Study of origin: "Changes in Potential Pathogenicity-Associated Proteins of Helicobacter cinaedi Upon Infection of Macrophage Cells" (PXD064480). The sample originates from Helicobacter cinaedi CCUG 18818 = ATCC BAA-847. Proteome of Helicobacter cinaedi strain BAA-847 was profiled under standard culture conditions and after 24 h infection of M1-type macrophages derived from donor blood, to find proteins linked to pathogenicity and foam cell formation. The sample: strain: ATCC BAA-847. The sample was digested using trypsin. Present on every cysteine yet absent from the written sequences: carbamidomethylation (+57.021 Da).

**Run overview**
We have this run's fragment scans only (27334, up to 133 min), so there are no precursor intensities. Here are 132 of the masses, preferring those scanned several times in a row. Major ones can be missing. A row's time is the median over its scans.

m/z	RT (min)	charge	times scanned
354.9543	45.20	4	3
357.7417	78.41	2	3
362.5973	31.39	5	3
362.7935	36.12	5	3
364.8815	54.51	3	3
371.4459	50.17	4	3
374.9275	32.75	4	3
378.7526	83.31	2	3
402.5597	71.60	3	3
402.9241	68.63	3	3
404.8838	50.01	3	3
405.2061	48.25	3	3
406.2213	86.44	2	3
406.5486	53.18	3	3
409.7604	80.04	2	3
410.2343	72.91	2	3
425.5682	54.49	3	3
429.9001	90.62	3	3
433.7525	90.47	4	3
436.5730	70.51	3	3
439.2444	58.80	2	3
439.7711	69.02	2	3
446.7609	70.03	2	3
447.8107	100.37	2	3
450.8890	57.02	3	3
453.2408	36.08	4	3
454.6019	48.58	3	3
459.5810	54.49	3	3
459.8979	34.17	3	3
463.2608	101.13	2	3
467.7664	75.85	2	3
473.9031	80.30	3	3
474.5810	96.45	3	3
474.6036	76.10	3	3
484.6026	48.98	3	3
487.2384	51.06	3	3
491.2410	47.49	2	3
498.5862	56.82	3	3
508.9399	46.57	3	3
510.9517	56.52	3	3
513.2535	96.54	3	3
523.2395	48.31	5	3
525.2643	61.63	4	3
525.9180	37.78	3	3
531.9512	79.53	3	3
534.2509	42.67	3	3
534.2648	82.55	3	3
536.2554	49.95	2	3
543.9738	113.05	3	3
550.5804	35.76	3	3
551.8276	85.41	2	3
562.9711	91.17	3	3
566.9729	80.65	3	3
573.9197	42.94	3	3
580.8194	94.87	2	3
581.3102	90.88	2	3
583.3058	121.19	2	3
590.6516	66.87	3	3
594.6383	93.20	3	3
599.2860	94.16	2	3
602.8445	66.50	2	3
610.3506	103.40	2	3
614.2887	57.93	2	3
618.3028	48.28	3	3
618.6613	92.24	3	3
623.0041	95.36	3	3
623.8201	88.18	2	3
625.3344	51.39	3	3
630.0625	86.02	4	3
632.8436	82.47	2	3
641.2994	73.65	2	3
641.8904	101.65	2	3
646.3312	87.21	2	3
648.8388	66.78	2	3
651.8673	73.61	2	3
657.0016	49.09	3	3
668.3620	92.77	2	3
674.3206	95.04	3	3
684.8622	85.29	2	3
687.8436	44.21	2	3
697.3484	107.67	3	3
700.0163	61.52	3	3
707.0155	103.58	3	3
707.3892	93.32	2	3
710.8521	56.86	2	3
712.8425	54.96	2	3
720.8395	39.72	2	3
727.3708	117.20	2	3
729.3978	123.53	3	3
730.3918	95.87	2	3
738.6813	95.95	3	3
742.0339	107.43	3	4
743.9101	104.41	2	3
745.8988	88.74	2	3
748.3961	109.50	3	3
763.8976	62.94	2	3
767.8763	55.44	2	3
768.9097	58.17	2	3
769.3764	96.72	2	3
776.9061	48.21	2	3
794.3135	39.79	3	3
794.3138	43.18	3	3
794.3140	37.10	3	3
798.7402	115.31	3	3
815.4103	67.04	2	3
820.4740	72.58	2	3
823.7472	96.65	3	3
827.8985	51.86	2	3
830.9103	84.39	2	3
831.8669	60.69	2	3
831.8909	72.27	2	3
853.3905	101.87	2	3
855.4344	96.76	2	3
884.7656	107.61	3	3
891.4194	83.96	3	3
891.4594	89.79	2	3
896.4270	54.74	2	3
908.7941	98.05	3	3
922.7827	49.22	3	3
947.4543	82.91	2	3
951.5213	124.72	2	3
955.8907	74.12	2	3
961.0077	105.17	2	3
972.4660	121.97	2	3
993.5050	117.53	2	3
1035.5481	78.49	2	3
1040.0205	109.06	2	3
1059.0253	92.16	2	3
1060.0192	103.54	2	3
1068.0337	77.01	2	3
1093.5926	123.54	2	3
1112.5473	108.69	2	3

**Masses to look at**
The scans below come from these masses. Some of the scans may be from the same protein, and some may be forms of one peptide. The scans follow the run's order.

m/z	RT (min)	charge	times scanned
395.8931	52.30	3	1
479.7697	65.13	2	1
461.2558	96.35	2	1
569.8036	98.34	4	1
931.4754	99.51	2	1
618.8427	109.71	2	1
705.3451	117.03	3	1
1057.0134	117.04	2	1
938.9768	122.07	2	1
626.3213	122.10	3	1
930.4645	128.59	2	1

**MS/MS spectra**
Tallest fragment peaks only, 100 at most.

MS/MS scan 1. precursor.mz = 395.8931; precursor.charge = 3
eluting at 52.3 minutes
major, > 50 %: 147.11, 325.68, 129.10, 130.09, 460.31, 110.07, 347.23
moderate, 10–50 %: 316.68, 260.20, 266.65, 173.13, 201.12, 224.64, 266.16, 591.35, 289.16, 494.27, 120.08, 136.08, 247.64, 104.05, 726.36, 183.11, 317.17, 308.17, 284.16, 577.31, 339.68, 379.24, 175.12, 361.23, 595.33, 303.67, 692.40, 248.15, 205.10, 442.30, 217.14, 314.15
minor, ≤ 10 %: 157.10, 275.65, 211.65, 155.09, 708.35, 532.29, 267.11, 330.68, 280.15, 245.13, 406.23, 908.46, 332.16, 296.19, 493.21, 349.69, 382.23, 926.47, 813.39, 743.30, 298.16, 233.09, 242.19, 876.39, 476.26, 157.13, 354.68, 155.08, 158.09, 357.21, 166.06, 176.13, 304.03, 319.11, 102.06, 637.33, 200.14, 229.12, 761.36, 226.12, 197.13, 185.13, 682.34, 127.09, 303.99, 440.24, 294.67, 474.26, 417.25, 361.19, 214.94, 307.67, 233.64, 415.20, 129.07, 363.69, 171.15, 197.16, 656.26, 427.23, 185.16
Peptide call: HKLDTMLSIK 99%
From: 23S rRNA methyltransferase (HCBAA847_0964, A0AAI8QGQ5)
Annotated peaks:
104.05 → imm(M)
110.07 → imm(H)
129.10 → y1-18
130.09 → y1-17
147.11 → y1
173.13 → internal LS-28
183.11 → internal LS-18
201.12 → internal LS
205.10 → internal TM-28
217.14 → internal ML-28
229.12 → internal LD
233.09 → internal TM
242.19 → y2-18
245.13 → internal ML
247.64 → b4(2+)
248.15 → b2-18
260.20 → y2
266.16 → b2
289.16 → b5-18(2+)
298.16 → b5(2+)
314.15 → internal MLS-18
332.16 → internal MLS
347.23 → y3
354.68 → b6-18(2+)
357.21 → internal KLD
361.23 → b3-18
363.69 → b6(2+)
379.24 → b3
442.30 → y4-18
460.31 → y4
476.26 → b4-18
494.27 → b4
577.31 → b5-18
591.35 → y5
692.40 → y6
708.35 → b6-18
726.36 → b6
908.46 → b8-18
926.47 → b8

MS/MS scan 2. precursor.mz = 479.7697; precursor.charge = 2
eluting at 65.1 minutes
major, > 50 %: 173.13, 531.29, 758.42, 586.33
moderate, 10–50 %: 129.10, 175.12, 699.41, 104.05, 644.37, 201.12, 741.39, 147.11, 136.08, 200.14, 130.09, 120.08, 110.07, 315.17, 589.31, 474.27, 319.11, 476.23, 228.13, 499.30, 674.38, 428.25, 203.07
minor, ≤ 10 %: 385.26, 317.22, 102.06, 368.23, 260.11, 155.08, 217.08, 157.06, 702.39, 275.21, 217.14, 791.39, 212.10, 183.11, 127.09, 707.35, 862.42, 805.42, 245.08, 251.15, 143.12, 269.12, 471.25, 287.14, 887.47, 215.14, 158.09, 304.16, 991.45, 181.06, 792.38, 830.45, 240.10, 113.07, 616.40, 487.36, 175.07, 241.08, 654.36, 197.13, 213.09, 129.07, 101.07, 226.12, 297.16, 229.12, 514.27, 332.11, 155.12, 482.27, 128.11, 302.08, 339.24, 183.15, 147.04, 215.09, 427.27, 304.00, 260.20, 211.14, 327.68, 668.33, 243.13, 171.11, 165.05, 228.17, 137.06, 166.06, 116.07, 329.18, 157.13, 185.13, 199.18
Peptide call: SLNLGGIER 99%
From: Glycosyltransferase RgtA/B/C/D-like domain-containing protein (HCCG_02154, A0ABN0BDK6)
Annotated peaks:
102.06 → imm(E)
158.09 → y1-17
173.13 → a2
175.12 → y1
183.11 → b2-18
201.12 → b2
228.13 → internal LGG
287.14 → y2-17
297.16 → b3-18
304.16 → y2
315.17 → b3
428.25 → b4
474.27 → y4
514.27 → y5-17
531.29 → y5
644.37 → y6
741.39 → y7-17
758.42 → y7

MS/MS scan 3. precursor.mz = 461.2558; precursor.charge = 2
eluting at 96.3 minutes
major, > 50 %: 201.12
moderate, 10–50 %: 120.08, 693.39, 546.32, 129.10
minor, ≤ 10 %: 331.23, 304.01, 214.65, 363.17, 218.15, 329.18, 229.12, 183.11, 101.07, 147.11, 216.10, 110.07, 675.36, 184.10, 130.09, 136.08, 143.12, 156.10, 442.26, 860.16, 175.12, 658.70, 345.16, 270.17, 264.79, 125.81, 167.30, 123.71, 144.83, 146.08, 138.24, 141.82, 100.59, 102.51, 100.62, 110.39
Peptide call: DLFSQLAK 99%
From: 23S rRNA methyltransferase (HCBAA847_0964, A0AAI8QGQ5)
Annotated peaks:
101.07 → imm(Q)
120.08 → imm(F)
129.10 → y1-18
130.09 → y1-17
147.11 → y1
201.12 → a2
216.10 → internal SQ
218.15 → y2
229.12 → b2
329.18 → internal SQL
331.23 → y3
345.16 → internal FSQ-18
363.17 → internal FSQ
546.32 → y5
693.39 → y6

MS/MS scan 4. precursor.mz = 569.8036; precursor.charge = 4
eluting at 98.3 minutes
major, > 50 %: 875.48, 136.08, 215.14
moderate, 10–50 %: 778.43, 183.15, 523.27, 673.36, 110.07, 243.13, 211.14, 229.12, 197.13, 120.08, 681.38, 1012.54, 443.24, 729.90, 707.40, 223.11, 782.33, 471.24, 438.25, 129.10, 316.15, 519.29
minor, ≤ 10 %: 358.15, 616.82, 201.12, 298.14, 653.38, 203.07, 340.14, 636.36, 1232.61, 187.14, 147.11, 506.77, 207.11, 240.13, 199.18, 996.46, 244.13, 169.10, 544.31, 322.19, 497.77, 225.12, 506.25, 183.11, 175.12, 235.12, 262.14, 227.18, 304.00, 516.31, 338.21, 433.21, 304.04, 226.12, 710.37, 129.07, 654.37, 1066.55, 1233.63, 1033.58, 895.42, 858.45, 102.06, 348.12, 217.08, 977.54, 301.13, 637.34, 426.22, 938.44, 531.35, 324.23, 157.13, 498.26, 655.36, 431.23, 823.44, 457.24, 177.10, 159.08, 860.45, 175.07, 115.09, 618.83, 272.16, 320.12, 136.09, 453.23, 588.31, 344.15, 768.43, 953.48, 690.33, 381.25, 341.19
Peptide call: ELLDSYPIIGYHPAALPHNR 99%
From: Methionyl-tRNA formyltransferase (HCBAA847_0820, A0AAI8MM12)
Annotated peaks:
102.06 → a1
110.07 → imm(H)
136.08 → imm(Y)
169.10 → internal PA
175.07 → internal DS-28
175.12 → y1
183.15 → internal PI-28
199.18 → internal LL-28
201.12 → internal LD-28
203.07 → internal DS
211.14 → internal PI
215.14 → a2
225.12 → b2-18
227.18 → internal LL
229.12 → internal LD
235.12 → internal HP
240.13 → internal PAA
243.13 → b2
262.14 → y4(2+)
298.14 → internal LDS-18
301.13 → internal YH
316.15 → internal LDS
324.23 → internal PII
338.21 → b3-18
358.15 → internal GYH
381.25 → internal PIIG
426.22 → y3
438.25 → y8(2+)
453.23 → b4-18
471.24 → b4
498.26 → y9-17(2+)
506.25 → y4-17
506.77 → y9(2+)
519.29 → y14(3+)
523.27 → y4
544.31 → internal PIIGY
588.31 → y10(2+)
616.82 → y11(2+)
636.36 → y5
673.36 → y12(2+)
681.38 → internal PIIGYH
707.40 → y6
729.90 → y13(2+)
778.43 → y7
858.45 → y8-17
875.48 → y8
1012.54 → y9

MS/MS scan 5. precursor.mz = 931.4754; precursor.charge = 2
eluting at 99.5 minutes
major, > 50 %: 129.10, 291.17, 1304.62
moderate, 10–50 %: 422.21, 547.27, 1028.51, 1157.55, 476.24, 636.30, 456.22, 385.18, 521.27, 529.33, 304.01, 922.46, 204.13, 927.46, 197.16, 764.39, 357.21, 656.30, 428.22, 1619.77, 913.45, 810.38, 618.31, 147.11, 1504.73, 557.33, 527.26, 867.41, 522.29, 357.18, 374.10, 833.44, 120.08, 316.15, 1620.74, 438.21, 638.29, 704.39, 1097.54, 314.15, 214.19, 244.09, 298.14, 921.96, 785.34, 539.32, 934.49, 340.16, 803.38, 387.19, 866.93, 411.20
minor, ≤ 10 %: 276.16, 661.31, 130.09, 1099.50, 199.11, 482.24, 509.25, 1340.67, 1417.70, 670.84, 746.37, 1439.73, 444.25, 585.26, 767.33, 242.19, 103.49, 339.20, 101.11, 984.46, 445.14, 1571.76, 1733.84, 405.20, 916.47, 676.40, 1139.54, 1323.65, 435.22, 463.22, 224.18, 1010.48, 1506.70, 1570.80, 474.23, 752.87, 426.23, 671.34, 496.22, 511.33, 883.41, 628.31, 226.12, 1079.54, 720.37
Peptide call: not identified

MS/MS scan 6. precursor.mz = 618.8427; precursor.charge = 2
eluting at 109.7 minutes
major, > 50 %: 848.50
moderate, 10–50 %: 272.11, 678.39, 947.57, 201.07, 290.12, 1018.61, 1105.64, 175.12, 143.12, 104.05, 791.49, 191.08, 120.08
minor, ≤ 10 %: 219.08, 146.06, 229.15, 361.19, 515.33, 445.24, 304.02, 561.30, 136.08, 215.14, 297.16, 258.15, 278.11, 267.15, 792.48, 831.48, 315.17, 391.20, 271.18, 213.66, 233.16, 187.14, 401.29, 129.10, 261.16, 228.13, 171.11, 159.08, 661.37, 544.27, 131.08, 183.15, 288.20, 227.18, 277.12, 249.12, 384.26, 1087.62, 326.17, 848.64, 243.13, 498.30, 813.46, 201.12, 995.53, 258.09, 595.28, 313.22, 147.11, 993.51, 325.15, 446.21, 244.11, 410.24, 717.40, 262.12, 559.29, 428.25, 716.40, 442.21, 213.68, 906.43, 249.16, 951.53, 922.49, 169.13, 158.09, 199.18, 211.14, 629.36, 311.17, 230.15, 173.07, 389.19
Peptide call: MSAVGIYNLIR 99%
From: Methionyl-tRNA formyltransferase (HCBAA847_0820, A0AAI8MM12)
Annotated peaks:
104.05 → imm(M)
131.08 → internal SA-28
136.08 → imm(Y)
143.12 → internal AV-28
158.09 → y1-17
159.08 → internal SA
171.11 → internal AV
175.12 → y1
191.08 → a2
199.18 → internal LI-28
201.07 → b2-18
219.08 → b2
227.18 → internal LI
228.13 → internal NL
258.15 → internal SAV
262.12 → a3
271.18 → y2-17
272.11 → b3-18
278.11 → internal YN
288.20 → y2
290.12 → b3
315.17 → internal SAVG
361.19 → a4
384.26 → y3-17
389.19 → b4
391.20 → internal IYN
401.29 → y3
446.21 → b5
498.30 → y4-17
515.33 → y4
559.29 → b6
661.37 → y5-17
678.39 → y5
831.48 → y7-17
848.50 → y7
947.57 → y8
1018.61 → y9
1087.62 → y10-18
1105.64 → y10

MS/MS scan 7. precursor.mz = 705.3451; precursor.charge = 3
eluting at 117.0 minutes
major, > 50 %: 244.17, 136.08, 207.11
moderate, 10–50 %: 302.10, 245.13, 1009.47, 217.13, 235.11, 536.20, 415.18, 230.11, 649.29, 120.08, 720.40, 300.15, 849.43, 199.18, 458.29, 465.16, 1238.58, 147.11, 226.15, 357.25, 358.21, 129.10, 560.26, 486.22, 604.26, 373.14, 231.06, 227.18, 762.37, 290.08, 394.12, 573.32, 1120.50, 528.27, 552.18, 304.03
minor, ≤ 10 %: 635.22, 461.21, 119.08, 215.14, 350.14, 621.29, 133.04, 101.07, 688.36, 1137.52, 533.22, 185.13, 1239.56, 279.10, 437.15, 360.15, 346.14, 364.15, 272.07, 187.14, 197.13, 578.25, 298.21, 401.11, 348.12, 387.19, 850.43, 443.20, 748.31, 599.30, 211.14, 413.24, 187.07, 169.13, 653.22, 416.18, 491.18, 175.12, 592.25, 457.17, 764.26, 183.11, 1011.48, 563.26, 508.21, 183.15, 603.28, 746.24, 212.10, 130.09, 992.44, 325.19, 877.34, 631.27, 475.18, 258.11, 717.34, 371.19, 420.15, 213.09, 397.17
Peptide call: AYDDAILLTQCEFDTLPK picked at isotope +1 99%
From: Methionyl-tRNA formyltransferase (HCBAA847_0820, A0AAI8MM12)
Annotated peaks:
101.07 → imm(Q)
120.08 → imm(F)
129.10 → y1-18
130.09 → y1-17
133.04 → imm(C(cam))
136.08 → imm(Y)
147.11 → y1
183.15 → internal LP-28
185.13 → internal AI
187.07 → internal DA
187.14 → internal LT-28
197.13 → internal LT-18
199.18 → internal IL-28
207.11 → a2
211.14 → internal LP
212.10 → internal TQ-18
215.14 → internal LT
226.15 → y2-18
227.18 → internal IL
230.11 → internal TQ
231.06 → internal DD
235.11 → b2
244.17 → y2
272.07 → internal CE-18
279.10 → internal YD
290.08 → internal CE
298.21 → internal AIL
300.15 → internal DAI
302.10 → internal DDA
346.14 → internal FDT-18
350.14 → b3
357.25 → y3
364.15 → internal FDT
394.12 → internal YDD
415.18 → internal DDAI
437.15 → internal CEF
458.29 → y4
465.16 → b4
508.21 → a5
536.20 → b5
560.26 → y9-18(2+)
573.32 → y5
621.29 → a6
631.27 → b6-18
649.29 → b6
720.40 → y6
762.37 → b7
849.43 → y7
992.44 → y8-17
1009.47 → y8
1120.50 → y9-17
1137.52 → y9
1238.58 → y10

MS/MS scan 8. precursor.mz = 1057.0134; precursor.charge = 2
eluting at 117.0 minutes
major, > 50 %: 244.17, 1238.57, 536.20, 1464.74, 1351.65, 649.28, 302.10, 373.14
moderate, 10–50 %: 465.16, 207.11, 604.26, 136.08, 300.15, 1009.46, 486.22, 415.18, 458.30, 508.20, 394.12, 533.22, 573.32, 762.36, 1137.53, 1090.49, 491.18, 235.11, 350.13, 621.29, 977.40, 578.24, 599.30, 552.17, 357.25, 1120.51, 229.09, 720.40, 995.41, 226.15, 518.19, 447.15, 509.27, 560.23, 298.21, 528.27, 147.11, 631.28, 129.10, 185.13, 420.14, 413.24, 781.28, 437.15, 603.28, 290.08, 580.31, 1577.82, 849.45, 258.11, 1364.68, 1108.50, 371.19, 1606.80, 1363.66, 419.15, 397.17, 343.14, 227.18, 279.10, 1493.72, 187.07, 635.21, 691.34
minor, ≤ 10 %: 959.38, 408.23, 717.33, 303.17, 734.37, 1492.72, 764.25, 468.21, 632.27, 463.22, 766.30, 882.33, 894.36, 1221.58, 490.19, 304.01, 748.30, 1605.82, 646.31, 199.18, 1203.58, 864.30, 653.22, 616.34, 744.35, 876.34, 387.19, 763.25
Peptide call: AYDDAILLTQCEFDTLPK 99%
From: Methionyl-tRNA formyltransferase (HCBAA847_0820, A0AAI8MM12)
Annotated peaks:
129.10 → y1-18
136.08 → imm(Y)
147.11 → y1
185.13 → internal AI
187.07 → internal DA
199.18 → internal IL-28
207.11 → a2
226.15 → y2-18
227.18 → internal IL
235.11 → b2
244.17 → y2
279.10 → internal YD
290.08 → internal CE
298.21 → internal AIL
300.15 → internal DAI
302.10 → internal DDA
350.13 → b3
357.25 → y3
394.12 → internal YDD
413.24 → internal DAIL
415.18 → internal DDAI
437.15 → internal CEF
447.15 → b4-18
458.30 → y4
465.16 → b4
508.20 → a5
518.19 → b5-18
536.20 → b5
552.17 → internal CEFD
573.32 → y5
621.29 → a6
631.28 → b6-18
649.28 → b6
720.40 → y6
734.37 → a7
744.35 → b7-18
762.36 → b7
1009.46 → y8
1120.51 → y9-17
1137.53 → y9
1238.57 → y10
1351.65 → y11
1464.74 → y12
1577.82 → y13

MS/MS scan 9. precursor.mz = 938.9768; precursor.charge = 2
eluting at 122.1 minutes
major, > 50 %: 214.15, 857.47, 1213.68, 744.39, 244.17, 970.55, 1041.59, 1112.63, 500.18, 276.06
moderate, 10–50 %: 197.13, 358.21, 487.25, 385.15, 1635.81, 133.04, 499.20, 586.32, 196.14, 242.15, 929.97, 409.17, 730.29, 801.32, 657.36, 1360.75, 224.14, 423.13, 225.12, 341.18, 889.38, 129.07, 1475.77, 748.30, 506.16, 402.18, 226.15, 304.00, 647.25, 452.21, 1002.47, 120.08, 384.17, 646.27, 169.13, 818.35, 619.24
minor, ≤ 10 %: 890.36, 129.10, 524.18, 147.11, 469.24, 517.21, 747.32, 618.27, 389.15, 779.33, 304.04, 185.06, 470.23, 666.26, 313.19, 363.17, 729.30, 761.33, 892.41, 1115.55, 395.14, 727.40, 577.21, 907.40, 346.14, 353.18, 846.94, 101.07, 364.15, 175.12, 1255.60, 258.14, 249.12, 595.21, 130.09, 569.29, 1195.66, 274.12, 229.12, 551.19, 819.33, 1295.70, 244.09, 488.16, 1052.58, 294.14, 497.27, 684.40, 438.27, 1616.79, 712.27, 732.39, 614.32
Peptide call: QICDFTAALLSAVENPK 99%
From: Methionyl-tRNA formyltransferase (HCBAA847_0820, A0AAI8MM12)
Annotated peaks:
101.07 → a1
120.08 → imm(F)
129.10 → y1-18
130.09 → y1-17
133.04 → imm(C(cam))
147.11 → y1
214.15 → a2
224.14 → b2-18
225.12 → b2-17
226.15 → y2-18
229.12 → internal VE
242.15 → b2
244.09 → internal EN
244.17 → y2
249.12 → internal FT
258.14 → internal SAV
274.12 → internal IC
276.06 → internal CD
341.18 → y3-17
346.14 → internal DFT-18
358.21 → y3
364.15 → internal DFT
384.17 → b3-18
385.15 → b3-17
389.15 → internal ICD
402.18 → b3
423.13 → internal CDF
469.24 → y4-18
470.23 → y4-17
487.25 → y4
499.20 → b4-18
500.18 → b4-17
517.21 → b4
524.18 → internal CDFT
569.29 → y5-17
586.32 → y5
646.27 → b5-18
647.25 → b5-17
657.36 → y6
744.39 → y7
747.32 → b6-18
748.30 → b6-17
818.35 → b7-18
819.33 → b7-17
857.47 → y8
889.38 → b8-18
890.36 → b8-17
907.40 → b8
929.97 → precursor-18(2+)
970.55 → y9
1002.47 → b9-18
1041.59 → y10
1112.63 → y11
1115.55 → b10-18
1195.66 → y12-18
1213.68 → y12
1360.75 → y13
1475.77 → y14
1635.81 → y15

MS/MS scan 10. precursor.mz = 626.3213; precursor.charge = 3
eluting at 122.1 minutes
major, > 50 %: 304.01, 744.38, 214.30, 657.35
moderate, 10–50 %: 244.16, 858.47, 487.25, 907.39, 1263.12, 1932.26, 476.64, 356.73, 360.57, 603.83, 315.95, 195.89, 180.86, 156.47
The same neutral mass as scan 9, in a different charge state and at about the same time. The peaks in common include that scan's b8, y2, y4, y6 and y7.
Peptide call: QICDFTAALLSAVENPK 90%
From: Methionyl-tRNA formyltransferase (HCBAA847_0820, A0AAI8MM12)
Annotated peaks:
244.16 → y2
487.25 → y4
657.35 → y6
744.38 → y7
907.39 → b8

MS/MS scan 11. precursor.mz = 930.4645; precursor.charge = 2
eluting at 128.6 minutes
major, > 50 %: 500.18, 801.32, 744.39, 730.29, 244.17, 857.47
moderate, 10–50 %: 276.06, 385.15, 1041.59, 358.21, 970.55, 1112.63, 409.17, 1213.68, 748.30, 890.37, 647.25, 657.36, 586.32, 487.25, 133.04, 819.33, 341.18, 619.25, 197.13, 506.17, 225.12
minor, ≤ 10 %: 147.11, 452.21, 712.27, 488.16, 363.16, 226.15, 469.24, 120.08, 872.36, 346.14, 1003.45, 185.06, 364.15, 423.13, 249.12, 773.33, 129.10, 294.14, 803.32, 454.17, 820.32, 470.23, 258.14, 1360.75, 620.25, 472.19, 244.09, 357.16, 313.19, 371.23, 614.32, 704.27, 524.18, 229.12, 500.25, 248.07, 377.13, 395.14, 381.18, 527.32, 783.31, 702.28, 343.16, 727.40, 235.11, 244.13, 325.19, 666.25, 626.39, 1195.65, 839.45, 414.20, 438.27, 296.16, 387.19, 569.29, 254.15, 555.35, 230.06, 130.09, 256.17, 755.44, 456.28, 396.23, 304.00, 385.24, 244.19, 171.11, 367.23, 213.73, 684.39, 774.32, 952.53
Against scan 9, the neutral mass is about 17.02 Da lighter. Shared peaks include that scan's y6, y7, y8, y9, y10, y11, y12 and y13. Moved by the same mass: that scan's b2 to 225.12, b3 to 385.15, b4 to 500.18, b8 to 890.37.
Peptide call: [Gln->pyro-Glu]-QICDFTAALLSAVENPK 99%
From: Methionyl-tRNA formyltransferase (HCBAA847_0820, A0AAI8MM12)
Annotated peaks:
120.08 → imm(F)
129.10 → y1-18
130.09 → y1-17
133.04 → imm(C(cam))
147.11 → y1
171.11 → internal AV
197.13 → a2
225.12 → b2
226.15 → y2-18
229.12 → internal VE
244.09 → internal EN
244.13 → internal TAA
244.17 → y2
248.07 → internal CD-28
249.12 → internal FT
256.17 → internal AAL
258.14 → internal SAV
276.06 → internal CD
341.18 → y3-17
343.16 → internal VEN
346.14 → internal DFT-18
357.16 → a3
358.21 → y3
364.15 → internal DFT
371.23 → internal LSAV
385.15 → b3
385.24 → internal ALLS
387.19 → internal SAVE
414.20 → internal AVEN
423.13 → internal CDF
469.24 → y4-18
470.23 → y4-17
472.19 → a4
487.25 → y4
500.18 → b4
524.18 → internal CDFT
569.29 → y5-17
586.32 → y5
619.25 → a5
647.25 → b5
657.36 → y6
730.29 → b6-18
744.39 → y7
748.30 → b6
801.32 → b7-18
819.33 → b7
857.47 → y8
872.36 → b8-18
890.37 → b8
970.55 → y9
1003.45 → b9
1041.59 → y10
1112.63 → y11
1213.68 → y12
1360.75 → y13

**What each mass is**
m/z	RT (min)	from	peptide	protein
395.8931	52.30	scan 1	HKLDTMLSIK	23S rRNA methyltransferase (A0AAI8QGQ5)
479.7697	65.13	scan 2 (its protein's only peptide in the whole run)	SLNLGGIER	Glycosyltransferase RgtA/B/C/D-like domain-containing protein (A0ABN0BDK6) (rests on one peptide)
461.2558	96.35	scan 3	DLFSQLAK	23S rRNA methyltransferase (A0AAI8QGQ5)
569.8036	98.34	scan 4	ELLDSYPIIGYHPAALPHNR	Methionyl-tRNA formyltransferase (A0AAI8MM12)
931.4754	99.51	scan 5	no label	-
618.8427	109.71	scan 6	MSAVGIYNLIR	Methionyl-tRNA formyltransferase (A0AAI8MM12)
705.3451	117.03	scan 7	AYDDAILLTQCEFDTLPK picked at isotope +1	Methionyl-tRNA formyltransferase (A0AAI8MM12)
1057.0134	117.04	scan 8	AYDDAILLTQCEFDTLPK	Methionyl-tRNA formyltransferase (A0AAI8MM12)
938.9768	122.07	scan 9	QICDFTAALLSAVENPK	Methionyl-tRNA formyltransferase (A0AAI8MM12)
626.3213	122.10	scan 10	QICDFTAALLSAVENPK	Methionyl-tRNA formyltransferase (A0AAI8MM12)
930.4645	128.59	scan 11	[Gln->pyro-Glu]-QICDFTAALLSAVENPK	Methionyl-tRNA formyltransferase (A0AAI8MM12)

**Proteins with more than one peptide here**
- Scans 1 and 3: 2 peptides of 23S rRNA methyltransferase (HCBAA847_0964, A0AAI8QGQ5). These scans cover residues 32-39 and 194-203 of its 230 residues.
- Scans 4, 6, 7, 8, 9, 10 and 11: 4 peptides of Methionyl-tRNA formyltransferase (HCBAA847_0820, A0AAI8MM12). These scans cover residues 95-114, 174-190, 264-274 and 324-341 of its 346 residues.